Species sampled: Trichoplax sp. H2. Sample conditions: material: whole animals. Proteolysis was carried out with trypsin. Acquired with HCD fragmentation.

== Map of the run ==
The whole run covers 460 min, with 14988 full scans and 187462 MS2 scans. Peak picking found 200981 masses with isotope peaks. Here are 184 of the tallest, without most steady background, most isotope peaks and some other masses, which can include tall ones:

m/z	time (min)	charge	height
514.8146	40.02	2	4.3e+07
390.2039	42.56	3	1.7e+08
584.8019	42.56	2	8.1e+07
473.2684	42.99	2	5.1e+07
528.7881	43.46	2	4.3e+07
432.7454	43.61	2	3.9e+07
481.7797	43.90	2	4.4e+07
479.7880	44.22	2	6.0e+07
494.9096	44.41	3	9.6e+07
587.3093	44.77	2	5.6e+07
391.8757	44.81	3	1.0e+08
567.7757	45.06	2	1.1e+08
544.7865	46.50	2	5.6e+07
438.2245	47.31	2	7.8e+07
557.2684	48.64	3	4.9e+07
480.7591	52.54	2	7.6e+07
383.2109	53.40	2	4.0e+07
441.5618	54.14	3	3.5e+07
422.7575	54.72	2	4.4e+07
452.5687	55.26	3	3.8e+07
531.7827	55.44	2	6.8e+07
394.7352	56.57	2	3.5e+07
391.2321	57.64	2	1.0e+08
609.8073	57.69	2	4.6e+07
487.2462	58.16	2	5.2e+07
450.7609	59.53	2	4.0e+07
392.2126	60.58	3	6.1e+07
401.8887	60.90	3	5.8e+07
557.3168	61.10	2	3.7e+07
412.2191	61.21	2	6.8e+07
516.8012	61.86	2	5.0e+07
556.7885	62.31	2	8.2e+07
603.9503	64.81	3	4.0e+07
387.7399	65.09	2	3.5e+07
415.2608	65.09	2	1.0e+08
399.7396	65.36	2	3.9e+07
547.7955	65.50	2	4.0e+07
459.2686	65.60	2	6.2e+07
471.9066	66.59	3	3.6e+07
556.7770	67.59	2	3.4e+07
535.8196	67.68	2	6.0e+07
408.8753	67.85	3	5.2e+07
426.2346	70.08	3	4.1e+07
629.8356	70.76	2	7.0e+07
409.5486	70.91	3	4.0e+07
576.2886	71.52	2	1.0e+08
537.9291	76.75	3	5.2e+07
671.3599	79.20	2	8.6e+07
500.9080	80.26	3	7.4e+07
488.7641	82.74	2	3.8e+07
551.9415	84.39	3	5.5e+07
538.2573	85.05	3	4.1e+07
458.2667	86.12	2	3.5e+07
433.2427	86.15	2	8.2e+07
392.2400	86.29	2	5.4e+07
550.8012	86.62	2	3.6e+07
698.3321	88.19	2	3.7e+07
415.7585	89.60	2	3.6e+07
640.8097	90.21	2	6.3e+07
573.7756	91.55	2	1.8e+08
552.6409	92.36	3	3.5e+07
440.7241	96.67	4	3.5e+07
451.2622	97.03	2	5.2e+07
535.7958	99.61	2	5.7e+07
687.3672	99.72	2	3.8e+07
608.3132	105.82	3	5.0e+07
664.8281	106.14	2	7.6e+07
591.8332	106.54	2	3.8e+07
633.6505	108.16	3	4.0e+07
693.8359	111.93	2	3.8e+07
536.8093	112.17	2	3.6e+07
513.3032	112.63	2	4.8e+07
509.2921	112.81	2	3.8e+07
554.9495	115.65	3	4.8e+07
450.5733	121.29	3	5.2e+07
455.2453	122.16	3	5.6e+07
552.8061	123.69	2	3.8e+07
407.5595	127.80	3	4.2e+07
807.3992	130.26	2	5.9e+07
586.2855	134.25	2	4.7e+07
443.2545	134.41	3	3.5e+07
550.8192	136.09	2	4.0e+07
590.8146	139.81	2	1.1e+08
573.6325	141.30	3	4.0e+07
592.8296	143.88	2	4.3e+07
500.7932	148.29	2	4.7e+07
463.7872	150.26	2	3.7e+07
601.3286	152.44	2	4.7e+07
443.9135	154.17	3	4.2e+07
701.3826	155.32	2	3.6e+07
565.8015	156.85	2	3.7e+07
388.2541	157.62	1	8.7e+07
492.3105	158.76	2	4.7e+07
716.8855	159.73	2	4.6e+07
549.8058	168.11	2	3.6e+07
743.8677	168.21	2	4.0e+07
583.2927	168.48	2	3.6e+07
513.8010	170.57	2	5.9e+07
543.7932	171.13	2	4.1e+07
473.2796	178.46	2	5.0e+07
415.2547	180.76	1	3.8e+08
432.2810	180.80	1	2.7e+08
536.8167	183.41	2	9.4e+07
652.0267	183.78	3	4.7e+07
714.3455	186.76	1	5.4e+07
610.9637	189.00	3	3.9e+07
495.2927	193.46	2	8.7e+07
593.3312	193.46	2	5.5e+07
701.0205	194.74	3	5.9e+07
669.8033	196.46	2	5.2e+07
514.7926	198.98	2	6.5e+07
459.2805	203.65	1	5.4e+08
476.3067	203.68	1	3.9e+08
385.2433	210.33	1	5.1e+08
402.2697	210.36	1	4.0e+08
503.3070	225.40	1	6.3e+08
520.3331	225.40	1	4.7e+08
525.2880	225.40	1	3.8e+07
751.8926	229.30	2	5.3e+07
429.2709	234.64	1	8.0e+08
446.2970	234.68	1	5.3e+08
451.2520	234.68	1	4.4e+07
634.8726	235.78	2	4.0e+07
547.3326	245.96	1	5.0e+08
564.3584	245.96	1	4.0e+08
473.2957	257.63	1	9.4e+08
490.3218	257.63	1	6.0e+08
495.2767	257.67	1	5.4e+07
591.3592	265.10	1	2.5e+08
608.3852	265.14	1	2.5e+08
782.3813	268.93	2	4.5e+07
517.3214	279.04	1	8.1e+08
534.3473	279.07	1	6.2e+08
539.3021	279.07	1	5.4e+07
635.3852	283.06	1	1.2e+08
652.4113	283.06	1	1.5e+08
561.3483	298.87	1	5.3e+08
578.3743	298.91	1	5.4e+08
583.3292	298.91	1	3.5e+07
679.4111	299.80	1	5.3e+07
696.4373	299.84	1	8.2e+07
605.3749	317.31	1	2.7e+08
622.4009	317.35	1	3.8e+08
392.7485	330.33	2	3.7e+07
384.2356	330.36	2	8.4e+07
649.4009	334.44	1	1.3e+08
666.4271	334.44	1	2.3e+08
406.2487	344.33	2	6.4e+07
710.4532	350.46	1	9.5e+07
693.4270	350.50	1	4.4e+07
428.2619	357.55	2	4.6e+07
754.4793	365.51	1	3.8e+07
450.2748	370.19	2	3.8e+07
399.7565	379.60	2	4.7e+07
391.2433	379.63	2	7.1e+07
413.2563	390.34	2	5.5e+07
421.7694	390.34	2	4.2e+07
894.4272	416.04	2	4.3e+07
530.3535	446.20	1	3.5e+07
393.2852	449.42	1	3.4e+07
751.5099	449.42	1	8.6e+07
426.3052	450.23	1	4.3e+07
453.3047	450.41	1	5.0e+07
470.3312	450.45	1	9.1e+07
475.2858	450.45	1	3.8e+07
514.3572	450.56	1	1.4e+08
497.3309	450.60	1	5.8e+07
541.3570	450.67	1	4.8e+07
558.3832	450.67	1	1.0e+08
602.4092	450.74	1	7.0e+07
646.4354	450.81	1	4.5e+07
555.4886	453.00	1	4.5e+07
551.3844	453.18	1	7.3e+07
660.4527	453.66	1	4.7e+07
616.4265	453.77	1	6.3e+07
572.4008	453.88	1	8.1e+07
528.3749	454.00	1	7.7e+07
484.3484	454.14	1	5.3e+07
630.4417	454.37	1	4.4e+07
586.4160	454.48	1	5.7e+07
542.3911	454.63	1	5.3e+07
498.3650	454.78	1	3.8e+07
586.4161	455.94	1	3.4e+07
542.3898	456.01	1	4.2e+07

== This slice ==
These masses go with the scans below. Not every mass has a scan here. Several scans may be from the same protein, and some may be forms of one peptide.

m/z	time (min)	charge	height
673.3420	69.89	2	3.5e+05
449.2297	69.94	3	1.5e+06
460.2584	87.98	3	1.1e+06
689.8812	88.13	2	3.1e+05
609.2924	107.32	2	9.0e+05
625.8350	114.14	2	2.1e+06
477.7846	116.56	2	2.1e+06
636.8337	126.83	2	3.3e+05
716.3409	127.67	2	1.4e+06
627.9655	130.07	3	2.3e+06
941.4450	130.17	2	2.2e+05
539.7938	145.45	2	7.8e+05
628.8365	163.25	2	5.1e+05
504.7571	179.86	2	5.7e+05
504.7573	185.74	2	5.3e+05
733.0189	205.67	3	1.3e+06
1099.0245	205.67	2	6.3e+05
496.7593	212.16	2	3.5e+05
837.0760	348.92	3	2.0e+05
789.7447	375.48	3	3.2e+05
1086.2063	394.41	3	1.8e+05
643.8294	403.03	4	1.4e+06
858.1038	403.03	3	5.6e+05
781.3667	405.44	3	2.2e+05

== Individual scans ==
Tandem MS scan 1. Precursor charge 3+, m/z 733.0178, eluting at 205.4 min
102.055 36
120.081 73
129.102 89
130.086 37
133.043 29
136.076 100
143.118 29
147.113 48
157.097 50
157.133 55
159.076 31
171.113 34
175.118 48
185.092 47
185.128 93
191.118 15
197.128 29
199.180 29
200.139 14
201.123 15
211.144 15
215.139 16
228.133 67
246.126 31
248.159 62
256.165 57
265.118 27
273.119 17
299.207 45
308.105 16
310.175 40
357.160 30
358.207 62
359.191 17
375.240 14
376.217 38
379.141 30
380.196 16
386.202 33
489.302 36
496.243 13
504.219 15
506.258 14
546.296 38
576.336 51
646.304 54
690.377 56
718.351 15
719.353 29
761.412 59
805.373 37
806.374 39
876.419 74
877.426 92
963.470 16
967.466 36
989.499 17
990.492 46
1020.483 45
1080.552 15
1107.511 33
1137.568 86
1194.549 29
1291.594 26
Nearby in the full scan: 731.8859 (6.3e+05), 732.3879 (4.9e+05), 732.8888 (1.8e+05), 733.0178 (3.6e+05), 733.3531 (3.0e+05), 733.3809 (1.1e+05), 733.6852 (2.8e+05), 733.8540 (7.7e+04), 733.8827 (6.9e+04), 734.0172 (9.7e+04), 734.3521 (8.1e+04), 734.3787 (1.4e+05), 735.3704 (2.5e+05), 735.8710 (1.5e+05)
What each peak is: 147.113 [y1 +K], 248.159 [y2 +T], 376.217 [y3 +Q], 489.302 [y4 +I], 576.336 [y5 +S], 690.377 [y6 +N], 761.412 [y7 +A], 963.470 [y9 +SD], 1020.483 [y10 +G], 1107.511 [y11 +S], 1194.549 [y12 +S], 1291.594 [y13 +P], 646.304 [y13++], 185.128 [b2 +LA], 256.165 [b3 +A], 129.102 [y1-H2O], 130.086 [y1-NH3], 358.207 [y3-H2O], 359.191 [y3-NH3], 157.133 [a2], 273.119 [internal ANS], 379.141 [internal AFC[+57.0215]], 386.202 [internal ANSI], 102.055 [imm. E], 120.081 [imm. F], 133.043 [imm. C(cam)]
Best match: LAAFC[+57.0215]LTEPSSGSDANSIQTK - very high
Source protein: Very long-chain specific acyl-CoA dehydrogenase, mitochondrial (TRIADDRAFT_20833, B3RN56, Trichoplax adhaerens)

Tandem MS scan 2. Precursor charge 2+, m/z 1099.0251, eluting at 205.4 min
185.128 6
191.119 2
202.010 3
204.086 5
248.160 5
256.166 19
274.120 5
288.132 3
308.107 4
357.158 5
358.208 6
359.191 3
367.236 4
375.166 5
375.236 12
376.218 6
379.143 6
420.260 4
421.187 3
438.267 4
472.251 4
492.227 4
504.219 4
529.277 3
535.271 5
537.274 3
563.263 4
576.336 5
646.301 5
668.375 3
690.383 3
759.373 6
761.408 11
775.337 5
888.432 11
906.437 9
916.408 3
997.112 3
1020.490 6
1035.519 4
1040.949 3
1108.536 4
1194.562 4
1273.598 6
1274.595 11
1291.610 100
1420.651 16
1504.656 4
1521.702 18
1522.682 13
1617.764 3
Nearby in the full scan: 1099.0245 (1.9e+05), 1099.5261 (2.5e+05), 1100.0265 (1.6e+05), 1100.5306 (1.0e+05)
Same neutral mass as scan 1, in a different charge state and at about the same time. Shared peaks include scan 1's y3, y5, y6, y7, y10, y12, y13 and y13++.
What each peak is: 248.160 [y2 +TK], 376.218 [y3 +Q], 576.336 [y5 +SI], 690.383 [y6 +N], 761.408 [y7 +A], 1020.490 [y10 +GSD], 1194.562 [y12 +SS], 1291.610 [y13 +P], 646.301 [y13++], 1420.651 [y14 +E], 1521.702 [y15 +T], 185.128 [b2 +LA], 256.166 [b3 +A], 563.263 [b5 +FC[+57.0215]], 906.437 [b8 +LTE], 358.208 [y3-H2O], 359.191 [y3-NH3], 1273.598 [y13-H2O], 1274.595 [y13-NH3], 1504.656 [y15-NH3], 1617.764 [y16-NH3], 888.432 [b8-H2O], 535.271 [a5], 274.120 [internal C[+57.0215]L], 308.107 [internal FC[+57.0215]], 357.158 [internal C[+57.0215]LT-H2O], 375.166 [internal C[+57.0215]LT], 379.143 [internal AFC[+57.0215]], 421.187 [internal FC[+57.0215]L], 492.227 [internal AFC[+57.0215]L]
Best match: LAAFC[+57.0215]LTEPSSGSDANSIQTK - very high
Source protein: Very long-chain specific acyl-CoA dehydrogenase, mitochondrial (TRIADDRAFT_20833, B3RN56, Trichoplax adhaerens)

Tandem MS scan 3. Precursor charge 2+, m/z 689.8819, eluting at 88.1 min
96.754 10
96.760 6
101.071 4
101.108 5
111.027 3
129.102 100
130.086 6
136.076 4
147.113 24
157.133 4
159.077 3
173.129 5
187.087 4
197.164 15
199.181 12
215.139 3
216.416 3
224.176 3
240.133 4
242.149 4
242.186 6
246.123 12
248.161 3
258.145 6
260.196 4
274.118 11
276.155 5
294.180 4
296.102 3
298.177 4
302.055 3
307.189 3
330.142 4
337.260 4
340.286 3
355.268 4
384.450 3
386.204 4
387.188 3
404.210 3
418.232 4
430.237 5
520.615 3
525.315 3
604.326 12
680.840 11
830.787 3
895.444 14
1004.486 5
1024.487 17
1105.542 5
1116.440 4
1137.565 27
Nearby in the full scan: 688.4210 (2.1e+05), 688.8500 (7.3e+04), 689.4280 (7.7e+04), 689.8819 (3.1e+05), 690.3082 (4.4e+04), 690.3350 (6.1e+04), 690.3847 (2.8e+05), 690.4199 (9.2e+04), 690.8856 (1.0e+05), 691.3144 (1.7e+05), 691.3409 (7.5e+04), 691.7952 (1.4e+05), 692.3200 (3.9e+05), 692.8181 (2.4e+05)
What each peak is: 147.113 [y1 +K], 276.155 [y2 +E], 404.210 [y3 +Q], 604.326 [y5 +SI], 895.444 [y7 +YQ], 1024.487 [y8 +E], 1137.565 [y9 +I], 242.186 [b2 +KL], 355.268 [b3 +I], 129.102 [y1-H2O], 130.086 [y1-NH3], 258.145 [y2-H2O], 386.204 [y3-H2O], 387.188 [y3-NH3], 224.176 [b2-H2O], 337.260 [b3-H2O], 101.108 [a1], 101.071 [imm. Q], 136.076 [imm. Y]
Best match: KLIEYQSIQEK - very high
Source protein: Very long-chain specific acyl-CoA dehydrogenase, mitochondrial (TRIADDRAFT_20833, B3RN56, Trichoplax adhaerens)

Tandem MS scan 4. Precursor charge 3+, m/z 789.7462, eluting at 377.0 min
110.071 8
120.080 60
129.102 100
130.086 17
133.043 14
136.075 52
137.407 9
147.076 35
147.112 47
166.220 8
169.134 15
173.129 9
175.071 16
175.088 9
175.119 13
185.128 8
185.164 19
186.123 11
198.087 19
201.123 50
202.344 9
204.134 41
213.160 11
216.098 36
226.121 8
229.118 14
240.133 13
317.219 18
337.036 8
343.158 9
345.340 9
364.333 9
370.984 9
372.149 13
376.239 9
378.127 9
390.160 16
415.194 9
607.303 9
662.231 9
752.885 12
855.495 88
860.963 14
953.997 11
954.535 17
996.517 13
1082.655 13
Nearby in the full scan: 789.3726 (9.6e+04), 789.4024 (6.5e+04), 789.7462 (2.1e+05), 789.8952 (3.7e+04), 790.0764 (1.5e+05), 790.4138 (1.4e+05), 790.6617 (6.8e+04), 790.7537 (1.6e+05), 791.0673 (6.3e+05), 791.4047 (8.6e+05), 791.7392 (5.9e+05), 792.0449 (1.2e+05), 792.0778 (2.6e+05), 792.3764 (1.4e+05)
What each peak is: 147.112 [y1 +K], 204.134 [y2 +G], 317.219 [y3 +L], 855.495 [y8], 1082.655 [y10 +KV], 860.963 [y15++], 175.071 [b2 +SS], 390.160 [b4 +NT], 129.102 [y1-H2O], 130.086 [y1-NH3], 186.123 [y2-H2O], 372.149 [b4-H2O], 147.076 [a2], 185.164 [internal VL-CO], 198.087 [internal NT-H2O], 201.123 [internal VE-CO], 213.160 [internal VL], 216.098 [internal NT], 229.118 [internal VE], 343.158 [internal VEN], 120.080 [imm. F], 136.075 [imm. Y]
Best match: SSNTASVYFDNVKVPVENVLGK - high
Source protein: Very long-chain specific acyl-CoA dehydrogenase, mitochondrial (TRIADDRAFT_20833, B3RN56, Trichoplax adhaerens)

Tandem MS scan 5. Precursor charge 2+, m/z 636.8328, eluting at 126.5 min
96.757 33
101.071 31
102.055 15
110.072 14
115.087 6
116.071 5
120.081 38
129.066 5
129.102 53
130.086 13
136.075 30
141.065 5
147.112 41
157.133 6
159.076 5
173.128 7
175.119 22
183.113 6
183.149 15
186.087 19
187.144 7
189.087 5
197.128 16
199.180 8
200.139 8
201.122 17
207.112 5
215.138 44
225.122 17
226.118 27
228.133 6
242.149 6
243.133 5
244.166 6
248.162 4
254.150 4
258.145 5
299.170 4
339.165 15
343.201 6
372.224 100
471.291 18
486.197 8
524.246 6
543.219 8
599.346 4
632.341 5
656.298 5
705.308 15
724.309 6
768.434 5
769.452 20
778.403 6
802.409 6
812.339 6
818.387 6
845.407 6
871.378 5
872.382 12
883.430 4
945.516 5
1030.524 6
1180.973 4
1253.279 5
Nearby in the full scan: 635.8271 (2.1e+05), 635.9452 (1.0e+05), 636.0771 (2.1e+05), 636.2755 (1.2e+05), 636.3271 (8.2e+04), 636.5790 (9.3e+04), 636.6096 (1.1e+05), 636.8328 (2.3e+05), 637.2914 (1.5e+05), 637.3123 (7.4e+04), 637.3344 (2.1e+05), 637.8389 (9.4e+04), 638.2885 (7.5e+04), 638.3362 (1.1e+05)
What each peak is: 147.112 [y1 +K], 372.224 [y3 +PQ], 471.291 [y4 +V], 599.346 [y5 +Q], 769.452 [y7 +GL], 1030.524 [y10 +GGM[+15.9949]], 243.133 [b2 +EL], 129.102 [y1-H2O], 130.086 [y1-NH3], 258.145 [y2-NH3], 225.122 [b2-H2O], 339.165 [b4-H2O], 486.197 [b5-H2O], 543.219 [b6-H2O], 656.298 [b7-H2O], 883.430 [b9-H2O], 102.055 [a1], 215.138 [a2], 228.133 [internal LGG], 299.170 [internal GLQ], 101.071 [imm. Q]
Best match: ELGGM[+15.9949]GLQVPQK - very high
Source protein: Very long-chain specific acyl-CoA dehydrogenase, mitochondrial (TRIADDRAFT_20833, B3RN56, Trichoplax adhaerens)

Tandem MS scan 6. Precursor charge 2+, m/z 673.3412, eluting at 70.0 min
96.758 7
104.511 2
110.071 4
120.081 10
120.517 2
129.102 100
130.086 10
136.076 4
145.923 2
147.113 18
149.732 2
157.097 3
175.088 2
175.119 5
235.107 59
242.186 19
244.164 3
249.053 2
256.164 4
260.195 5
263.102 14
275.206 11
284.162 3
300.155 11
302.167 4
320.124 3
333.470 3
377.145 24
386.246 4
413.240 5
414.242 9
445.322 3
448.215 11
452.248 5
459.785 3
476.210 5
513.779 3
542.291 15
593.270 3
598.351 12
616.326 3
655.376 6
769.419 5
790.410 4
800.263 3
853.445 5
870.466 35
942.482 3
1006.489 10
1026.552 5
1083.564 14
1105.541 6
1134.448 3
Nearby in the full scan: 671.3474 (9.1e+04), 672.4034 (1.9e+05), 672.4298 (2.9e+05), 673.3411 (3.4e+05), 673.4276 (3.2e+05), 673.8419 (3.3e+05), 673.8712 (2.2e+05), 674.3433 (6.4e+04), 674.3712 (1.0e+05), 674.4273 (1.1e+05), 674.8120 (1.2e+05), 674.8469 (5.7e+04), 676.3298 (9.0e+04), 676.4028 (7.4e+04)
What each peak is: 147.113 [y1 +K], 275.206 [y2 +K], 598.351 [y5 +PPE], 655.376 [y6 +G], 769.419 [y7 +N], 870.466 [y8 +T], 1026.552 [y10 +GV], 513.779 [y10++], 1083.564 [y11 +G], 542.291 [y11++], 263.102 [b2 +DF], 320.124 [b3 +G], 377.145 [b4 +G], 476.210 [b5 +V], 129.102 [y1-H2O], 130.086 [y1-NH3], 853.445 [y8-NH3], 235.107 [a2], 448.215 [a5], 157.097 [internal GV], 452.248 [internal PPEK], 120.081 [imm. F]
Best match: DFGGVTNGPPEKK - very high
Source protein: Very long-chain specific acyl-CoA dehydrogenase, mitochondrial (TRIADDRAFT_20833, B3RN56, Trichoplax adhaerens)

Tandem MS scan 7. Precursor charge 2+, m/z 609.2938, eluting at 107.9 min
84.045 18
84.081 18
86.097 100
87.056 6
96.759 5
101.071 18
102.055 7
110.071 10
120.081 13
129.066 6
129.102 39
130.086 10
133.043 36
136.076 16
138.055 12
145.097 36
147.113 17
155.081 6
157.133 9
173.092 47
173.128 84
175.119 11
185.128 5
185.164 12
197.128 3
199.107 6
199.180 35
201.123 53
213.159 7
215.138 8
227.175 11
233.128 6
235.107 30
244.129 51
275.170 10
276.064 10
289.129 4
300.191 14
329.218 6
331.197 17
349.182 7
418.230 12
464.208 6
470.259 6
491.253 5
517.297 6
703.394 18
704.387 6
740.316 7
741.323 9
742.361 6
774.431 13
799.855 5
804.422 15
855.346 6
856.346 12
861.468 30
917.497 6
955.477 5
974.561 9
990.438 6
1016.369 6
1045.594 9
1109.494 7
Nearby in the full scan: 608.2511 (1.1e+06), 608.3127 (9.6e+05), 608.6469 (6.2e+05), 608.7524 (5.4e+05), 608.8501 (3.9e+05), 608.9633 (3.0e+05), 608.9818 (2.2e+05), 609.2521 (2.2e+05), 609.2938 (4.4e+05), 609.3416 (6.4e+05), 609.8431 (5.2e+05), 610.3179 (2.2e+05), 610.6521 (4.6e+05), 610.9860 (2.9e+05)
Relative to scan 6, this peptide measures about 128.09 Da lighter. Shared peaks include scan 6's y1. Shifted by that mass: that scan's y5 to 470.259 (y4 here), y8 to 742.361 (y7 here), y11 to 955.477 (y10 here).
What each peak is: 147.113 [y1 +K], 470.259 [y4 +PPE], 742.361 [y7 +TNG], 955.477 [y10 +GGV], 129.102 [y1-H2O], 130.086 [y1-NH3], 235.107 [a2], 84.045 [imm. E-H2O], 84.081 [imm. K-NH3], 87.056 [imm. N], 102.055 [imm. E], 120.081 [imm. F]
Best match: DFGGVTNGPPEK - high
Source protein: Very long-chain specific acyl-CoA dehydrogenase, mitochondrial (TRIADDRAFT_20833, B3RN56, Trichoplax adhaerens)
Another precursor seems to contribute: SLC[+57.0215]DFEDSSR (2+), giving 175.119 [y1], 201.123 [b2], 349.182 [y3], 464.208 [y4], 740.316 [y6], 855.346 [y7]

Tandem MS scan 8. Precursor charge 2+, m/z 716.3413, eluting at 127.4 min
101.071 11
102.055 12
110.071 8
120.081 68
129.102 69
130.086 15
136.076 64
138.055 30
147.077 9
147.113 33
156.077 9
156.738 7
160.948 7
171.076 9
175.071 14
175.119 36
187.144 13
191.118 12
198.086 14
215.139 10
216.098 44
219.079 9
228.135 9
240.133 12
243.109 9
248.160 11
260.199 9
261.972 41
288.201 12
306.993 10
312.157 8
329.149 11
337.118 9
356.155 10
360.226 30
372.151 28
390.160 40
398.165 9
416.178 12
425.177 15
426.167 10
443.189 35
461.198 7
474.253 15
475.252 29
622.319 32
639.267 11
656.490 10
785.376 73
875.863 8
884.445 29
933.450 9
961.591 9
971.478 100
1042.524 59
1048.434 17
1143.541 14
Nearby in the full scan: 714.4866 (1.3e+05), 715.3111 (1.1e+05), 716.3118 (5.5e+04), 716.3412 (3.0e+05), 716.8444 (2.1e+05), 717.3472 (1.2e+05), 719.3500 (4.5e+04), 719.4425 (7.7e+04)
Against scan 4, this peptide measures about 935.55 Da lighter. The peaks in common include scan 4's b2, b4 and y1.
What each peak is: 147.113 [y1 +K], 360.226 [y3 +NV], 475.252 [y4 +D], 622.319 [y5 +F], 785.376 [y6 +Y], 884.445 [y7 +V], 971.478 [y8 +S], 1042.524 [y9 +A], 175.071 [b2 +SS], 390.160 [b4 +NT], 461.198 [b5 +A], 129.102 [y1-H2O], 130.086 [y1-NH3], 372.151 [b4-H2O], 443.189 [b5-H2O], 147.077 [a2], 198.086 [internal NT-H2O], 216.098 [internal NT], 426.167 [internal YFD], 120.081 [imm. F], 136.076 [imm. Y]
Best match: SSNTASVYFDNVK - very high
Source protein: Very long-chain specific acyl-CoA dehydrogenase, mitochondrial (TRIADDRAFT_20833, B3RN56, Trichoplax adhaerens)

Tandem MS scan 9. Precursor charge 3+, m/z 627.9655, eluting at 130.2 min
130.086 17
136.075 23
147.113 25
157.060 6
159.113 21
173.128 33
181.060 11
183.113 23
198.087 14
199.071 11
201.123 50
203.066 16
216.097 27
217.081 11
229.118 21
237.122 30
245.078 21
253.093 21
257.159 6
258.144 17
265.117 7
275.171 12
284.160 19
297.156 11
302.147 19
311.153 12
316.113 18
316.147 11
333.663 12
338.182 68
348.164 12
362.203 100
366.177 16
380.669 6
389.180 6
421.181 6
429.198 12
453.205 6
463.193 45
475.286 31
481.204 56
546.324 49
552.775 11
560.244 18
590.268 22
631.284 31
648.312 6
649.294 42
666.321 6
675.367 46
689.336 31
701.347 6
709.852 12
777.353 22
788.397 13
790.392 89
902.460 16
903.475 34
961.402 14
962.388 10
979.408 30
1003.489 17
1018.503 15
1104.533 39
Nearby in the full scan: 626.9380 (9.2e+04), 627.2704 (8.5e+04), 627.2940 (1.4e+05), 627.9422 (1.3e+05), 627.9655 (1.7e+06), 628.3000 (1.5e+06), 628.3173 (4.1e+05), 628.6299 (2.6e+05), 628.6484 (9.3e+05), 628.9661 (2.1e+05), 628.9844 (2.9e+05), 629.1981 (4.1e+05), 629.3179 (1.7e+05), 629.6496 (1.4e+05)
What each peak is: 147.113 [y1 +K], 275.171 [y2 +Q], 362.203 [y3 +S], 475.286 [y4 +I], 546.324 [y5 +A], 675.367 [y6 +E], 790.392 [y7 +D], 903.475 [y8 +L], 1018.503 [y9 +D], 701.347 [y13++], 229.118 [b2 +EV], 366.177 [b3 +H], 481.204 [b4 +D], 649.294 [b6 +PA], 777.353 [b7 +Q], 389.180 [b7++], 979.408 [b9 +SD], 130.086 [y1-NH3], 257.159 [y2-H2O], 258.144 [y2-NH3], 348.164 [b3-H2O], 463.193 [b4-H2O], 560.244 [b5-H2O], 631.284 [b6-H2O], 316.147 [b6-H2O++], 380.669 [b7-NH3++], 961.402 [b9-H2O], 962.388 [b9-NH3], 201.123 [a2], 198.087 [internal QS-H2O], 203.066 [internal SD], 216.097 [internal QS], 217.081 [internal DE-CO], 245.078 [internal DE], 253.093 [internal HD], 297.156 [internal PAQ], 316.113 [internal DEA], 421.181 [internal HDPA], 429.198 [internal LDEA]
Best match: EVHDPAQSDLDEAISQK - very high
Source protein: Very long-chain specific acyl-CoA dehydrogenase, mitochondrial (TRIADDRAFT_20833, B3RN56, Trichoplax adhaerens)

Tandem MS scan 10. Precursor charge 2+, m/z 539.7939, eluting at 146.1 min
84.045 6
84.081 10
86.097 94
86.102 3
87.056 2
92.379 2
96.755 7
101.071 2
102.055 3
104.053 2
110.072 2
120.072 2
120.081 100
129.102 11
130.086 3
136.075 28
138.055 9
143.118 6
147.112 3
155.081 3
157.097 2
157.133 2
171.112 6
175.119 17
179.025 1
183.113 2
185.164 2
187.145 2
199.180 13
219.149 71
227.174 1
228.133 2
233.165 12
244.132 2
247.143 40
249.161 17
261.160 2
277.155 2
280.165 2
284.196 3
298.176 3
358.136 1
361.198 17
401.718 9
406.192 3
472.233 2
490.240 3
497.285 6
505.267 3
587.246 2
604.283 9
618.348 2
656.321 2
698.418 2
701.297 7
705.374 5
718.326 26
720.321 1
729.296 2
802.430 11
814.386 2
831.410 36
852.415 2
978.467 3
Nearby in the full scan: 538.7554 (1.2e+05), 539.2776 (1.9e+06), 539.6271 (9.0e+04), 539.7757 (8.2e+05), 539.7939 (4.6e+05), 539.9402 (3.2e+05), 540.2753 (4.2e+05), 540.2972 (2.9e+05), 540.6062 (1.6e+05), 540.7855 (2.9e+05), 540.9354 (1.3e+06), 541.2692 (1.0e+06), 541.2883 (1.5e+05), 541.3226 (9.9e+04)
What each peak is: 147.112 [y1 +K], 406.192 [y4 +SGD], 505.267 [y5 +V], 618.348 [y6 +L], 705.374 [y7 +S], 802.430 [y8 +P], 401.718 [y8++], 277.155 [b2 +YL], 129.102 [y1-H2O], 130.086 [y1-NH3], 244.132 [y2-H2O], 249.161 [a2], 280.165 [internal LPS-H2O], 298.176 [internal LPS], 84.081 [imm. K-NH3], 86.097 [imm. L/I], 136.075 [imm. Y]
Best match: YLPSLVSGDK - very high
Source protein: Very long-chain specific acyl-CoA dehydrogenase, mitochondrial (TRIADDRAFT_20833, B3RN56, Trichoplax adhaerens)

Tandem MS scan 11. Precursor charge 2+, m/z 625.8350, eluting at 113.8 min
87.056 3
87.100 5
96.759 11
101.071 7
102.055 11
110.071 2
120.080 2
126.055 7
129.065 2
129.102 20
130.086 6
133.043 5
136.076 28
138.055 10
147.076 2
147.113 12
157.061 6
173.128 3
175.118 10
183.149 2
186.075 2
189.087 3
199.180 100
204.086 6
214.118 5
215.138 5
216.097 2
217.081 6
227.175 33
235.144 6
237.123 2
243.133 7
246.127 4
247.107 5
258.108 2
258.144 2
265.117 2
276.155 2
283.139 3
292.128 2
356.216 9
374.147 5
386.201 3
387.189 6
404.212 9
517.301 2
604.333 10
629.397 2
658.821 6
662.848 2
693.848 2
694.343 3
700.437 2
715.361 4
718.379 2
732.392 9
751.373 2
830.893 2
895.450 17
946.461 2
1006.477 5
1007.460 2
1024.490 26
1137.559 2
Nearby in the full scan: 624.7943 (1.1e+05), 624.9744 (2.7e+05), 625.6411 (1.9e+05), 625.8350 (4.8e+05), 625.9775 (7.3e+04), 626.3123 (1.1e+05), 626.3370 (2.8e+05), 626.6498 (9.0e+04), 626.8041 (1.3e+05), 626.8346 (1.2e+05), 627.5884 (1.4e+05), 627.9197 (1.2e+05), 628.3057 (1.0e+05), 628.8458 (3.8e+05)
Compared with scan 3, this peptide measures about 128.09 Da lighter. Recurring here: that scan's y1, y2, y3, y5, y7 and y8. Moved by the same mass: that scan's b3 to 227.175 (b2 here).
What each peak is: 147.113 [y1 +K], 276.155 [y2 +E], 404.212 [y3 +Q], 517.301 [y4 +I], 604.333 [y5 +S], 732.392 [y6 +Q], 895.450 [y7 +Y], 1024.490 [y8 +E], 227.175 [b2 +LI], 356.216 [b3 +E], 129.102 [y1-H2O], 130.086 [y1-NH3], 258.144 [y2-H2O], 386.201 [y3-H2O], 387.189 [y3-NH3], 715.361 [y6-NH3], 1006.477 [y8-H2O], 1007.460 [y8-NH3], 199.180 [a2], 215.138 [internal IE-CO], 216.097 [internal QS], 243.133 [internal IE], 258.108 [internal QE], 292.128 [internal YQ], 101.071 [imm. Q], 102.055 [imm. E], 136.076 [imm. Y]
Best match: LIEYQSIQEK - very high
Source protein: Very long-chain specific acyl-CoA dehydrogenase, mitochondrial (TRIADDRAFT_20833, B3RN56, Trichoplax adhaerens)

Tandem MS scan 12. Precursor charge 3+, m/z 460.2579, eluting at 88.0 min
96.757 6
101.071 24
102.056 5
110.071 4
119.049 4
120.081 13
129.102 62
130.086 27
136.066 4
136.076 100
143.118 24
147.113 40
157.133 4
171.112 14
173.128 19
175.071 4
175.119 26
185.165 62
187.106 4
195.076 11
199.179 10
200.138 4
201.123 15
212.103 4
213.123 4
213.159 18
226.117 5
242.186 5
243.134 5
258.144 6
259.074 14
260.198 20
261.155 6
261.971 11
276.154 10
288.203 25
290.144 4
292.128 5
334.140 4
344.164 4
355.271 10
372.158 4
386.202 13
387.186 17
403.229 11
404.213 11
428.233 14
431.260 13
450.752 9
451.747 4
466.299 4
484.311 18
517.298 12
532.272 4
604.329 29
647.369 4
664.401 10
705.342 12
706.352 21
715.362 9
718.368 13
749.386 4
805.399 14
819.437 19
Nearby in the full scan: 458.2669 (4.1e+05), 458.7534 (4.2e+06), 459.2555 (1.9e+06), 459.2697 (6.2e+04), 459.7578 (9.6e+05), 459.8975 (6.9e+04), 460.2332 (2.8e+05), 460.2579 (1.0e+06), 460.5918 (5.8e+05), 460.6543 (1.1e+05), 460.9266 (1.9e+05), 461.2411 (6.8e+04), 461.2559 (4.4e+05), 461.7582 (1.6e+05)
Same neutral mass as scan 3, in a different charge state and at about the same time. The peaks in common include scan 3's b2, b3, y1, y2, y3 and y5.
What each peak is: 147.113 [y1 +K], 276.154 [y2 +E], 404.213 [y3 +Q], 517.298 [y4 +I], 604.329 [y5 +S], 242.186 [b2 +KL], 355.271 [b3 +I], 484.311 [b4 +E], 647.369 [b5 +Y], 129.102 [y1-H2O], 130.086 [y1-NH3], 258.144 [y2-H2O], 386.202 [y3-H2O], 387.186 [y3-NH3], 715.362 [y6-NH3], 466.299 [b4-H2O], 101.071 [imm. Q], 102.056 [imm. E], 136.076 [imm. Y]
Best match: KLIEYQSIQEK - very high
Source protein: Very long-chain specific acyl-CoA dehydrogenase, mitochondrial (TRIADDRAFT_20833, B3RN56, Trichoplax adhaerens)

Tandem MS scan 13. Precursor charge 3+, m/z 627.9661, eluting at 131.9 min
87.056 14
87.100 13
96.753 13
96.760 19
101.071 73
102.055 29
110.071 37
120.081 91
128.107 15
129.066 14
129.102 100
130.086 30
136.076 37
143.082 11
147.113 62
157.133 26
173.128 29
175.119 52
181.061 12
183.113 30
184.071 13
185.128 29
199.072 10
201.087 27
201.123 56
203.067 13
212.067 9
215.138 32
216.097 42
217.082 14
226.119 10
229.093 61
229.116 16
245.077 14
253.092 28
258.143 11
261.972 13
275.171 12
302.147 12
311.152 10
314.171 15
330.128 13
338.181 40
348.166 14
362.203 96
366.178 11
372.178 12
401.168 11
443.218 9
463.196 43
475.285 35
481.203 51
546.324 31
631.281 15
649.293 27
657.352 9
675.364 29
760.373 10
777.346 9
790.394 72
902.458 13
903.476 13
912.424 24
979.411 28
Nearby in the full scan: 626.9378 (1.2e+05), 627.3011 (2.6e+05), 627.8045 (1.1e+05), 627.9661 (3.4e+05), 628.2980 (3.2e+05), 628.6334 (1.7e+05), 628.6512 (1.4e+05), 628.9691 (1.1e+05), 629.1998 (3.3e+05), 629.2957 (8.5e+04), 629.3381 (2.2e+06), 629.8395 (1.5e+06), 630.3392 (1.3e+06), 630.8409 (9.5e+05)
Same precursor as scan 9, but 2 min later. Shared peaks include scan 9's y1, y2, y3, y4, y5, y6, y7 and y8.
What each peak is: 147.113 [y1 +K], 275.171 [y2 +Q], 362.203 [y3 +S], 475.285 [y4 +I], 546.324 [y5 +A], 675.364 [y6 +E], 790.394 [y7 +D], 903.476 [y8 +L], 229.116 [b2 +EV], 366.178 [b3 +H], 481.203 [b4 +D], 649.293 [b6 +PA], 777.346 [b7 +Q], 979.411 [b9 +SD], 129.102 [y1-H2O], 130.086 [y1-NH3], 258.143 [y2-NH3], 657.352 [y6-H2O], 348.166 [b3-H2O], 463.196 [b4-H2O], 631.281 [b6-H2O], 102.055 [a1], 201.123 [a2], 157.133 [internal AI-CO], 185.128 [internal AI], 201.087 [internal EA], 203.067 [internal SD], 216.097 [internal QS], 217.082 [internal DE-CO], 245.077 [internal DE], 253.092 [internal HD], 314.171 [internal EAI], 101.071 [imm. Q], 110.071 [imm. H]
Best match: EVHDPAQSDLDEAISQK - very high
Source protein: Very long-chain specific acyl-CoA dehydrogenase, mitochondrial (TRIADDRAFT_20833, B3RN56, Trichoplax adhaerens)

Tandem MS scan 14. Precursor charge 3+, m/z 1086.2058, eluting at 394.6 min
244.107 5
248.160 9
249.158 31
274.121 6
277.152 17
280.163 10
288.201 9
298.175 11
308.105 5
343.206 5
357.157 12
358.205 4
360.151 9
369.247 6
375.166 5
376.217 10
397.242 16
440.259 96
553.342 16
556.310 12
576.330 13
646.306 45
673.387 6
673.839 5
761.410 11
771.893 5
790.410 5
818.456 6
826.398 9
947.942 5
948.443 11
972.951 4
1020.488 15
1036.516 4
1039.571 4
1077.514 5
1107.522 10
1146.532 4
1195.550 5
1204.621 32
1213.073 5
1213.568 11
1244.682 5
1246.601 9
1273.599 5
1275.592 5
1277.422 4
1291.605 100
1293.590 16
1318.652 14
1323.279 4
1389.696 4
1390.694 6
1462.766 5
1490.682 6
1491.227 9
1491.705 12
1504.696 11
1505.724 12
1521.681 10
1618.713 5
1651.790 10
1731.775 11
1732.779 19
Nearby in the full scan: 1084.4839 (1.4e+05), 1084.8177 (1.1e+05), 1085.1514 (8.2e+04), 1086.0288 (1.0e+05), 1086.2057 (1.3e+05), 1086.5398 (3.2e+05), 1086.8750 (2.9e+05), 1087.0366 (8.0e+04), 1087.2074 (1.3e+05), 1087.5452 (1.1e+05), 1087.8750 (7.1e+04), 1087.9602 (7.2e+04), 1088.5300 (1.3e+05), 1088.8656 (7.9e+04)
Against scan 2, this peptide measures about 1059.56 Da heavier. The peaks in common include scan 2's y2, y3, y5, y7, y10, y13, y13++ and y15. Moved by the same mass: that scan's b2 to 1244.682 (b12 here).
What each peak is: 248.160 [y2 +TK], 376.217 [y3 +Q], 576.330 [y5 +SI], 761.410 [y7 +AN], 1020.488 [y10 +GSD], 1107.522 [y11 +S], 1291.605 [y13 +PS], 646.306 [y13++], 1521.681 [y15 +TE], 277.152 [b2 +YL], 673.387 [b6], 1244.682 [b12], 358.205 [y3-H2O], 1273.599 [y13-H2O], 556.310 [b5-H2O], 1275.592 [b25-NH3++], 249.158 [a2], 274.121 [internal C[+57.0215]L], 280.163 [internal LPS-H2O], 298.175 [internal LPS], 308.105 [internal FC[+57.0215]], 357.157 [internal C[+57.0215]LT-H2O], 375.166 [internal C[+57.0215]LT], 397.242 [internal PSLV]
Best match: YLPSLVSGDKLAAFC[+57.0215]LTEPSSGSDANSIQTK - high
Source protein: Very long-chain specific acyl-CoA dehydrogenase, mitochondrial (TRIADDRAFT_20833, B3RN56, Trichoplax adhaerens)

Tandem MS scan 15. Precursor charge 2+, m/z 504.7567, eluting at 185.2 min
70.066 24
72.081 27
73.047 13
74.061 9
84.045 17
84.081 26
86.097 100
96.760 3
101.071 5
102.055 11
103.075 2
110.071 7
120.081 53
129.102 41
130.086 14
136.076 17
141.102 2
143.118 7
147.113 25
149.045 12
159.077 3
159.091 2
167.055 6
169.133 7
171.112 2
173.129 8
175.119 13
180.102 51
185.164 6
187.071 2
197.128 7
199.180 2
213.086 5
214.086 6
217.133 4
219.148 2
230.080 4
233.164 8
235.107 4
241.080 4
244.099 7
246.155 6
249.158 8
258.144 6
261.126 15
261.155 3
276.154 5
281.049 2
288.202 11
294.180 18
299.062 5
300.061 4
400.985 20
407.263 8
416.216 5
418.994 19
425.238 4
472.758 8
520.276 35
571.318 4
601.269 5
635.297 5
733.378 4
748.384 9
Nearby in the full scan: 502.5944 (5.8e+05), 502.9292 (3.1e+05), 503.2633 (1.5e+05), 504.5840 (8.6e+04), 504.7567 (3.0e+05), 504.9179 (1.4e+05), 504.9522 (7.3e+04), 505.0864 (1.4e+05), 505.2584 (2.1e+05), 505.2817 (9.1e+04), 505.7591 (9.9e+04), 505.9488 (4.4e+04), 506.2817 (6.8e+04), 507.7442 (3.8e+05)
What each peak is: 147.113 [y1 +K], 276.154 [y2 +E], 520.276 [y4 +PF], 635.297 [y5 +D], 748.384 [y6 +I], 261.126 [b2 +LM[+15.9949]], 129.102 [y1-H2O], 130.086 [y1-NH3], 258.144 [y2-H2O], 197.128 [b2-CH4SO], 425.238 [b4-CH4SO], 472.758 [prec-CH4SO++], 70.066 [imm. P], 84.045 [imm. E-H2O], 84.081 [imm. K-NH3], 86.097 [imm. L/I], 102.055 [imm. E], 120.081 [imm. F]
Best match: LM[+15.9949]IDPFEK - very high
Source protein: Very long-chain specific acyl-CoA dehydrogenase, mitochondrial (TRIADDRAFT_20833, B3RN56, Trichoplax adhaerens)

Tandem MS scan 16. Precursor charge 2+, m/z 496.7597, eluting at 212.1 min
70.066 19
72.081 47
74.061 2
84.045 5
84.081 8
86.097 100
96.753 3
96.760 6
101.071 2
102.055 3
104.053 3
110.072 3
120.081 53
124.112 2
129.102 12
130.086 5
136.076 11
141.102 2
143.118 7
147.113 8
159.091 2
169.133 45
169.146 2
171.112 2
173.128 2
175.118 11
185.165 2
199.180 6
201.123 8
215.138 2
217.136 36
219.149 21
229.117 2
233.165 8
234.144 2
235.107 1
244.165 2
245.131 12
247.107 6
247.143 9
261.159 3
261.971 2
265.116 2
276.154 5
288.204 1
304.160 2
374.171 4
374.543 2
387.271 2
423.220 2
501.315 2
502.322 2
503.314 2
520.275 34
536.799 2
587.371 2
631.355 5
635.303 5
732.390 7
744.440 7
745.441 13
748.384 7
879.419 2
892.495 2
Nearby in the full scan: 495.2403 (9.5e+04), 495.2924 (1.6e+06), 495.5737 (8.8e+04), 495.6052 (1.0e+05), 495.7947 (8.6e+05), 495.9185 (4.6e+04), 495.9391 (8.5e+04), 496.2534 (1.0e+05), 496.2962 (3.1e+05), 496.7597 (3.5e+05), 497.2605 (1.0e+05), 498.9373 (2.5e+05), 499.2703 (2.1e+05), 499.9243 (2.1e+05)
Compared with scan 15, this peptide measures about 15.99 Da lighter. The peaks in common include that scan's y1, y2, y4, y5 and y6. Shifted by that mass: scan 15's b2 to 245.131.
What each peak is: 147.113 [y1 +K], 276.154 [y2 +E], 423.220 [y3 +F], 520.275 [y4 +P], 635.303 [y5 +D], 748.384 [y6 +I], 879.419 [y7 +M], 245.131 [b2 +LM], 129.102 [y1-H2O], 130.086 [y1-NH3], 217.136 [a2], 201.123 [internal ID-CO], 229.117 [internal ID], 374.171 [internal PFE], 70.066 [imm. P], 84.045 [imm. E-H2O], 84.081 [imm. K-NH3], 86.097 [imm. L/I], 102.055 [imm. E], 104.053 [imm. M], 120.081 [imm. F]
Best match: LMIDPFEK - very high
Source protein: Very long-chain specific acyl-CoA dehydrogenase, mitochondrial (TRIADDRAFT_20833, B3RN56, Trichoplax adhaerens)

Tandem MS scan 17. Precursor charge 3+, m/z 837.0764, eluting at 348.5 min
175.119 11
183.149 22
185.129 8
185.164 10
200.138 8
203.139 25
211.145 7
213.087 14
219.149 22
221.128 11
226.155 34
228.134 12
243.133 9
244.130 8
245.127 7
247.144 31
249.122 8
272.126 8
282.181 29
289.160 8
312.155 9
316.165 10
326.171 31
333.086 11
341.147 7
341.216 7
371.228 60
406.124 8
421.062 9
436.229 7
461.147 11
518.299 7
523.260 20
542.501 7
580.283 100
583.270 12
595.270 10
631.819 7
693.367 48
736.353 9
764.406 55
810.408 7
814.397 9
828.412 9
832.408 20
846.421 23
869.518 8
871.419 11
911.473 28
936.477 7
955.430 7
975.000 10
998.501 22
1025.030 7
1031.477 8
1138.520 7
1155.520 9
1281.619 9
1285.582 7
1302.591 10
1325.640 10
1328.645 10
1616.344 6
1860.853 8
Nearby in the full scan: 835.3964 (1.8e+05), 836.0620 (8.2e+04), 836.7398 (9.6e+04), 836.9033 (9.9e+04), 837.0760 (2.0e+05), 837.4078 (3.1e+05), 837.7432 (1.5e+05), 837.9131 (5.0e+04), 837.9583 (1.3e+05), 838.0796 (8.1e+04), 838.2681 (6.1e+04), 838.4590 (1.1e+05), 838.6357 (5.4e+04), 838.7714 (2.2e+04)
What each peak is: 175.119 [y1 +R], 289.160 [y3 +GG], 436.229 [y4 +F], 523.260 [y5 +S], 580.283 [y6 +G], 693.367 [y7 +L], 764.406 [y8 +A], 911.473 [y9 +F], 998.501 [y10 +S], 1281.619 [y13 +PDA], 832.408 [y17++], 243.133 [b2 +LE], 846.421 [b8], 1325.640 [b13], 326.171 [b3-H2O], 828.412 [b8-H2O], 183.149 [internal LP-CO], 185.129 [internal AL], 200.138 [internal NL-CO], 211.145 [internal LP], 213.087 [internal PD], 228.134 [internal NL], 341.147 [internal GPDA], 595.270 [internal PIDGPD]
Best match: LETSTSNLPIDGPDASFALGSFGGR - very high
Source protein: Very long-chain specific acyl-CoA dehydrogenase, mitochondrial (TRIADDRAFT_20833, B3RN56, Trichoplax adhaerens)

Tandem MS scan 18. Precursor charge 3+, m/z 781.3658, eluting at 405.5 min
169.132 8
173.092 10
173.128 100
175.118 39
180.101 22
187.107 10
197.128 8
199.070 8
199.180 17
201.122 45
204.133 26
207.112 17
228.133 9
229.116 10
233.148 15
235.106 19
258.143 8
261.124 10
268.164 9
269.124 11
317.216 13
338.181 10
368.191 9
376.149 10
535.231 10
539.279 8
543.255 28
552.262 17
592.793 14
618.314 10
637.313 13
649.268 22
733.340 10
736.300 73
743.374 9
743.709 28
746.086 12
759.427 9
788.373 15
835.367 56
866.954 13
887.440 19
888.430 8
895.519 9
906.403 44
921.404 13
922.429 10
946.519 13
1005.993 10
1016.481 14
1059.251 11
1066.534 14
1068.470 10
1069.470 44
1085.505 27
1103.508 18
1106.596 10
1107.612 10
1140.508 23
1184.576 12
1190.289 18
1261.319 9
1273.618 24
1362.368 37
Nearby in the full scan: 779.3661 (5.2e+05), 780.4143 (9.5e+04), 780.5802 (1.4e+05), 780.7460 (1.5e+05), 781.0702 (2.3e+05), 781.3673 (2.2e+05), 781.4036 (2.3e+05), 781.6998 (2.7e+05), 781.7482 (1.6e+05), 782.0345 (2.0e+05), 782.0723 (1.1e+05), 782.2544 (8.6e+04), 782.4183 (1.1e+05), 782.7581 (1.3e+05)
What each peak is: 175.118 [y1 +R], 535.231 [y4 +NMD], 649.268 [y5 +N], 736.300 [y6 +S], 835.367 [y7 +V], 906.403 [y8 +A], 1069.470 [y9 +Y], 1140.508 [y10 +A], 788.373 [b7], 887.440 [b8 +V], 1016.481 [b9 +E], 1103.508 [b10 +S], 552.262 [b10++], 1273.618 [b12 +VA], 637.313 [b12++], 1085.505 [b10-H2O], 543.255 [b10-H2O++], 1184.576 [b11-H2O], 592.793 [b11-H2O++], 187.107 [internal SV], 201.122 [internal VE-CO], 207.112 [internal YA-CO], 229.116 [internal VE], 235.106 [internal YA], 258.143 [internal SVA]
Best match: MAITHYAVESVAYAVSNNMDR - very high
Source protein: Very long-chain specific acyl-CoA dehydrogenase, mitochondrial (TRIADDRAFT_20833, B3RN56, Trichoplax adhaerens)

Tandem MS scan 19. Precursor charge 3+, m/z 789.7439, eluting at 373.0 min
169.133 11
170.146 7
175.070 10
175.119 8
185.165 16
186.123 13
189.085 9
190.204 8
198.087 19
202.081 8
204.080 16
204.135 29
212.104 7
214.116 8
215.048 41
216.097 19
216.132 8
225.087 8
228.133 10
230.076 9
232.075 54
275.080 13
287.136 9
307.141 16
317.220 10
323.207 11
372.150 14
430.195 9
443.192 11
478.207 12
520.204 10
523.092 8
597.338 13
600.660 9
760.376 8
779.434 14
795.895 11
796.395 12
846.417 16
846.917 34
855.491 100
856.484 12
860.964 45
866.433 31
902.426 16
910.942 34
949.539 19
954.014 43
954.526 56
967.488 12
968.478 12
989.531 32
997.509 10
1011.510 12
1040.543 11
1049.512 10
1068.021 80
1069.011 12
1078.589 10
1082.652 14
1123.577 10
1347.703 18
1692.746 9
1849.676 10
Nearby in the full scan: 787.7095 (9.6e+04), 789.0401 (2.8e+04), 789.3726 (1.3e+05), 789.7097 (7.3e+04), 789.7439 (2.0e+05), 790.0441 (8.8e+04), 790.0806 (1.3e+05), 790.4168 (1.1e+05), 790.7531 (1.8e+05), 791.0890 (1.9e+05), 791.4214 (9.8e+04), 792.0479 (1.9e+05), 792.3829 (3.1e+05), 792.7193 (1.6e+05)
The same precursor as scan 4, but 4 min earlier. The peaks in common include scan 4's b2, y2, y3, y8, y10 and y15++.
What each peak is: 204.135 [y2 +GK], 317.220 [y3 +L], 855.491 [y8], 1082.652 [y10 +KV], 779.434 [y14++], 860.964 [y15++ +Y], 954.014 [y17++ +SV], 989.531 [y18++ +A], 175.070 [b2 +SS], 186.123 [y2-H2O], 372.150 [b4-H2O], 443.192 [b5-H2O], 796.395 [b15-H2O++], 846.417 [b16-NH3++], 910.942 [b17-NH3++], 287.136 [internal NTA]
Best match: SSNTASVYFDNVKVPVENVLGK - high
Source protein: Very long-chain specific acyl-CoA dehydrogenase, mitochondrial (TRIADDRAFT_20833, B3RN56, Trichoplax adhaerens)

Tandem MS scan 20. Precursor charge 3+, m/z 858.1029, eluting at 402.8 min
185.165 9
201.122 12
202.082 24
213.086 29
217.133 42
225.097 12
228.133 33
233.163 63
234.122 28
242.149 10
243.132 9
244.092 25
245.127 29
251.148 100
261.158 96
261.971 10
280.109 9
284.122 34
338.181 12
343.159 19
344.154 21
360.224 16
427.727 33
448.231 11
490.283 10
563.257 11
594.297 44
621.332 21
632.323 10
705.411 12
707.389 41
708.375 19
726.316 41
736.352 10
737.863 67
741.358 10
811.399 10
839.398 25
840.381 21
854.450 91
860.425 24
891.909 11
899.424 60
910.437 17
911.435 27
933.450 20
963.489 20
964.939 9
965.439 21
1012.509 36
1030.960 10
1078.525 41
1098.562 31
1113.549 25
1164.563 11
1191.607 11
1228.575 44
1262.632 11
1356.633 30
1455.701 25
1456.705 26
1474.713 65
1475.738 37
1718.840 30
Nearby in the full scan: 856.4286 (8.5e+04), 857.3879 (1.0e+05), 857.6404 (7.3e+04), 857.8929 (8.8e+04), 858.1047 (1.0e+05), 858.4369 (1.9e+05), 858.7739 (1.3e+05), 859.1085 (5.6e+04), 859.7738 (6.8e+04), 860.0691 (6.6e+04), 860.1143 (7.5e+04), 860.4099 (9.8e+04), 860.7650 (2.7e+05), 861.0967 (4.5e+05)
What each peak is: 490.283 [y4], 705.411 [y6 +SK], 963.489 [y8 +EE], 1078.525 [y9 +D], 1191.607 [y10 +L], 1262.632 [y11 +A], 1474.713 [y13 +PD], 737.863 [y13++], 811.399 [y14++ +F], 1718.840 [y15 +P], 933.450 [y16++ +F], 251.148 [b2 +IH], 338.181 [b3 +S], 594.297 [b5 +QQ], 707.389 [b6 +L], 854.450 [b7 +F], 427.727 [b7++], 1098.562 [b9 +PF], 1456.705 [y13-H2O], 448.231 [b4-H2O], 284.122 [internal PDA], 344.154 [internal SQQ]
Best match: IHSQQLFPFPDALDEESKETIK - very high
Source protein: Very long-chain specific acyl-CoA dehydrogenase, mitochondrial (TRIADDRAFT_20833, B3RN56, Trichoplax adhaerens)

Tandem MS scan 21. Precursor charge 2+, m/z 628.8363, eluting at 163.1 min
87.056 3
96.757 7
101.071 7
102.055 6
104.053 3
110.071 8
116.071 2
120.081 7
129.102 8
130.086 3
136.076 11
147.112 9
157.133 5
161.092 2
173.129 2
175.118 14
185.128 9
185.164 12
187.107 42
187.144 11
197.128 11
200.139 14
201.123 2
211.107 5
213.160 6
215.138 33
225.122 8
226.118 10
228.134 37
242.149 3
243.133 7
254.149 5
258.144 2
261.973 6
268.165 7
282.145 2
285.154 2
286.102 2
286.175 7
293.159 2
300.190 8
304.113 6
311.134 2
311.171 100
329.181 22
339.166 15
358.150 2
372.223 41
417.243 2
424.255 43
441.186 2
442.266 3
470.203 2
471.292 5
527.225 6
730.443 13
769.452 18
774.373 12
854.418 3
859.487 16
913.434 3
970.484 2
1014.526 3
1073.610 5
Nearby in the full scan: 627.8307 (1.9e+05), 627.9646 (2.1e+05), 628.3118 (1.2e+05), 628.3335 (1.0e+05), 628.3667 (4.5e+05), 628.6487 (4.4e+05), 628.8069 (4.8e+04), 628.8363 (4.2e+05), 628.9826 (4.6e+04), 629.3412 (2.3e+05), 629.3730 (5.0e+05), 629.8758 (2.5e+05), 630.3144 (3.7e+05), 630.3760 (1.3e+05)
Against scan 5, the neutral mass is about 15.99 Da lighter. The peaks in common include scan 5's b2, y1, y3, y4 and y7. Shifted by that mass: scan 5's y10 to 1014.526.
What each peak is: 147.112 [y1 +K], 372.223 [y3 +PQ], 471.292 [y4 +V], 769.452 [y7 +GLQ], 1014.526 [y10 +GGM], 243.133 [b2 +EL], 129.102 [y1-H2O], 130.086 [y1-NH3], 258.144 [y2-NH3], 225.122 [b2-H2O], 282.145 [b3-H2O], 339.166 [b4-H2O], 470.203 [b5-H2O], 527.225 [b6-H2O], 102.055 [a1], 215.138 [a2], 228.134 [internal LGG], 101.071 [imm. Q], 104.053 [imm. M]
Best match: ELGGMGLQVPQK - high
Source protein: Very long-chain specific acyl-CoA dehydrogenase, mitochondrial (TRIADDRAFT_20833, B3RN56, Trichoplax adhaerens)
Another precursor seems to contribute: IATLEGAGVVVTK (2+), giving 185.128 [b2], 286.175 [b3], 730.443 [y8], 859.487 [y9], 1073.610 [y11]

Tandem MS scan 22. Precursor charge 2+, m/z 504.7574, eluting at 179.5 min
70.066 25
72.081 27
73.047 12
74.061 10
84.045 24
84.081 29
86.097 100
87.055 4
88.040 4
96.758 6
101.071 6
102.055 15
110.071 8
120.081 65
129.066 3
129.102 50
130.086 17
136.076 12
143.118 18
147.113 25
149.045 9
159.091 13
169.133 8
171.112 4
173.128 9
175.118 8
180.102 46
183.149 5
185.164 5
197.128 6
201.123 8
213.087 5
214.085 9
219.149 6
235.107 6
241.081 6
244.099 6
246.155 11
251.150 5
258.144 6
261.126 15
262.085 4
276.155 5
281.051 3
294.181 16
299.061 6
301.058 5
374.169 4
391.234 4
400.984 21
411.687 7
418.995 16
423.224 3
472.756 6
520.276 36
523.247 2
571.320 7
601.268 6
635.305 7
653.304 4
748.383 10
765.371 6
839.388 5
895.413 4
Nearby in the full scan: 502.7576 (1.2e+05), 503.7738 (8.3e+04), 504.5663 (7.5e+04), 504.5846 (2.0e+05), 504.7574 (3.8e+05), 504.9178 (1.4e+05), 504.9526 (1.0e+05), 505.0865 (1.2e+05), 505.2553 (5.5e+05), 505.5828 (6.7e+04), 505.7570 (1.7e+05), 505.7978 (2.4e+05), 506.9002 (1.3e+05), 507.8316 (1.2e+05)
The same precursor as scan 15, but 6 min earlier. The peaks in common include that scan's b2, y1, y2, y4, y5 and y6.
What each peak is: 147.113 [y1 +K], 276.155 [y2 +E], 423.224 [y3 +F], 520.276 [y4 +P], 635.305 [y5 +D], 748.383 [y6 +I], 895.413 [y7 +M[+15.9949]], 261.126 [b2 +LM[+15.9949]], 129.102 [y1-H2O], 130.086 [y1-NH3], 258.144 [y2-H2O], 197.128 [b2-CH4SO], 472.756 [prec-CH4SO++], 374.169 [internal PFE], 70.066 [imm. P], 84.045 [imm. E-H2O], 84.081 [imm. K-NH3], 86.097 [imm. L/I], 88.040 [imm. D], 102.055 [imm. E], 120.081 [imm. F]
Best match: LM[+15.9949]IDPFEK - very high
Source protein: Very long-chain specific acyl-CoA dehydrogenase, mitochondrial (TRIADDRAFT_20833, B3RN56, Trichoplax adhaerens)

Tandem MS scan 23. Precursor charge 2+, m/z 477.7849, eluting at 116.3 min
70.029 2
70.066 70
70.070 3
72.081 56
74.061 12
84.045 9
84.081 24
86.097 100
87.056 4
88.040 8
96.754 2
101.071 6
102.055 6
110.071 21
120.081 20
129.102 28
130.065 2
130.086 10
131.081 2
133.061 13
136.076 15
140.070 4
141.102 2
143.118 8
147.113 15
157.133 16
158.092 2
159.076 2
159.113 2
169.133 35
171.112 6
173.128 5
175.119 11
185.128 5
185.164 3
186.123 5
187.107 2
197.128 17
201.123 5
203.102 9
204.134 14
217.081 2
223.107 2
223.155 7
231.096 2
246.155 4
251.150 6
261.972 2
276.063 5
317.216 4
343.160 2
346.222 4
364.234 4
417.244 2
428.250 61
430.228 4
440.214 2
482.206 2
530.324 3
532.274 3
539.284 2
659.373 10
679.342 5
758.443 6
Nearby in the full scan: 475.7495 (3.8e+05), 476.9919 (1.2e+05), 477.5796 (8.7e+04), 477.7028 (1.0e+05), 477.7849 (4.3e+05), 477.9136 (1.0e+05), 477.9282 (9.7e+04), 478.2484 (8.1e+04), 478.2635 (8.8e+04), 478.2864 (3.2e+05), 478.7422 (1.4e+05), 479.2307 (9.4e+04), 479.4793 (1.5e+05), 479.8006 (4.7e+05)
Relative to scan 4, this peptide measures about 1412.66 Da lighter. Recurring here: scan 4's y1, y2 and y3.
What each peak is: 147.113 [y1 +K], 204.134 [y2 +G], 317.216 [y3 +L], 530.324 [y5 +NV], 659.373 [y6 +E], 758.443 [y7 +V], 428.250 [y8++ +P], 197.128 [b2 +VP], 539.284 [b5 +VEN], 129.102 [y1-H2O], 130.086 [y1-NH3], 186.123 [y2-H2O], 187.107 [y2-NH3], 169.133 [a2], 143.118 [internal LG-CO], 171.112 [internal LG], 343.160 [internal VEN], 440.214 [internal PVEN], 70.066 [imm. P], 72.081 [imm. V], 84.045 [imm. E-H2O], 84.081 [imm. K-NH3], 86.097 [imm. L/I], 87.056 [imm. N], 102.055 [imm. E]
Best match: VPVENVLGK - very high
Source protein: Very long-chain specific acyl-CoA dehydrogenase, mitochondrial (TRIADDRAFT_20833, B3RN56, Trichoplax adhaerens)

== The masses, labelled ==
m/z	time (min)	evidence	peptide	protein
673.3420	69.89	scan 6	DFGGVTNGPPEKK	Very long-chain specific acyl-CoA dehydrogenase, mitochondrial (B3RN56)
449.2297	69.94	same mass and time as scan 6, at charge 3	DFGGVTNGPPEKK	Very long-chain specific acyl-CoA dehydrogenase, mitochondrial (B3RN56)
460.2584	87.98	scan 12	KLIEYQSIQEK	Very long-chain specific acyl-CoA dehydrogenase, mitochondrial (B3RN56)
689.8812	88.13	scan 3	KLIEYQSIQEK	Very long-chain specific acyl-CoA dehydrogenase, mitochondrial (B3RN56)
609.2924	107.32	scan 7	DFGGVTNGPPEK	Very long-chain specific acyl-CoA dehydrogenase, mitochondrial (B3RN56)
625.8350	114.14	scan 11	LIEYQSIQEK	Very long-chain specific acyl-CoA dehydrogenase, mitochondrial (B3RN56)
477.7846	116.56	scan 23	VPVENVLGK	Very long-chain specific acyl-CoA dehydrogenase, mitochondrial (B3RN56)
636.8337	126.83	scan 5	ELGGM[+15.9949]GLQVPQK	Very long-chain specific acyl-CoA dehydrogenase, mitochondrial (B3RN56)
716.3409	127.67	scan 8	SSNTASVYFDNVK	Very long-chain specific acyl-CoA dehydrogenase, mitochondrial (B3RN56)
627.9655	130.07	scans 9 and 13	EVHDPAQSDLDEAISQK	Very long-chain specific acyl-CoA dehydrogenase, mitochondrial (B3RN56)
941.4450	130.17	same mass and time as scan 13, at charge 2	EVHDPAQSDLDEAISQK	Very long-chain specific acyl-CoA dehydrogenase, mitochondrial (B3RN56)
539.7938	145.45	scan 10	YLPSLVSGDK	Very long-chain specific acyl-CoA dehydrogenase, mitochondrial (B3RN56)
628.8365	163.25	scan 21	ELGGMGLQVPQK	Very long-chain specific acyl-CoA dehydrogenase, mitochondrial (B3RN56)
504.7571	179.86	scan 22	LM[+15.9949]IDPFEK	Very long-chain specific acyl-CoA dehydrogenase, mitochondrial (B3RN56)
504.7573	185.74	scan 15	LM[+15.9949]IDPFEK	Very long-chain specific acyl-CoA dehydrogenase, mitochondrial (B3RN56)
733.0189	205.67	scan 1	LAAFC[+57.0215]LTEPSSGSDANSIQTK	Very long-chain specific acyl-CoA dehydrogenase, mitochondrial (B3RN56)
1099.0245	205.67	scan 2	LAAFC[+57.0215]LTEPSSGSDANSIQTK	Very long-chain specific acyl-CoA dehydrogenase, mitochondrial (B3RN56)
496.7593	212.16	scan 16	LMIDPFEK	Very long-chain specific acyl-CoA dehydrogenase, mitochondrial (B3RN56)
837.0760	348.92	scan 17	LETSTSNLPIDGPDASFALGSFGGR	Very long-chain specific acyl-CoA dehydrogenase, mitochondrial (B3RN56)
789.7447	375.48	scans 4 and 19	SSNTASVYFDNVKVPVENVLGK	Very long-chain specific acyl-CoA dehydrogenase, mitochondrial (B3RN56)
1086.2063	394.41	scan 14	YLPSLVSGDKLAAFC[+57.0215]LTEPSSGSDANSIQTK	Very long-chain specific acyl-CoA dehydrogenase, mitochondrial (B3RN56)
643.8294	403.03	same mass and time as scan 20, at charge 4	IHSQQLFPFPDALDEESKETIK	Very long-chain specific acyl-CoA dehydrogenase, mitochondrial (B3RN56)
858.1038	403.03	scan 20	IHSQQLFPFPDALDEESKETIK	Very long-chain specific acyl-CoA dehydrogenase, mitochondrial (B3RN56)
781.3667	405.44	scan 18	MAITHYAVESVAYAVSNNMDR	Very long-chain specific acyl-CoA dehydrogenase, mitochondrial (B3RN56)

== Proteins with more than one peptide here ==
- Scans 1, 2, 3, 4, 5, 6, 7, 8, 9, 10, 11, 12, 13, 14, 15, 16, 17, 18, 19, 20, 21, 22 and 23: 16 peptides of Very long-chain specific acyl-CoA dehydrogenase, mitochondrial (TRIADDRAFT_20833, B3RN56, Trichoplax adhaerens). These scans cover residues 36-90, 94-110, 117-128, 180-210, 266-278, 283-304, 351-361 and 365-385 of its 633 residues.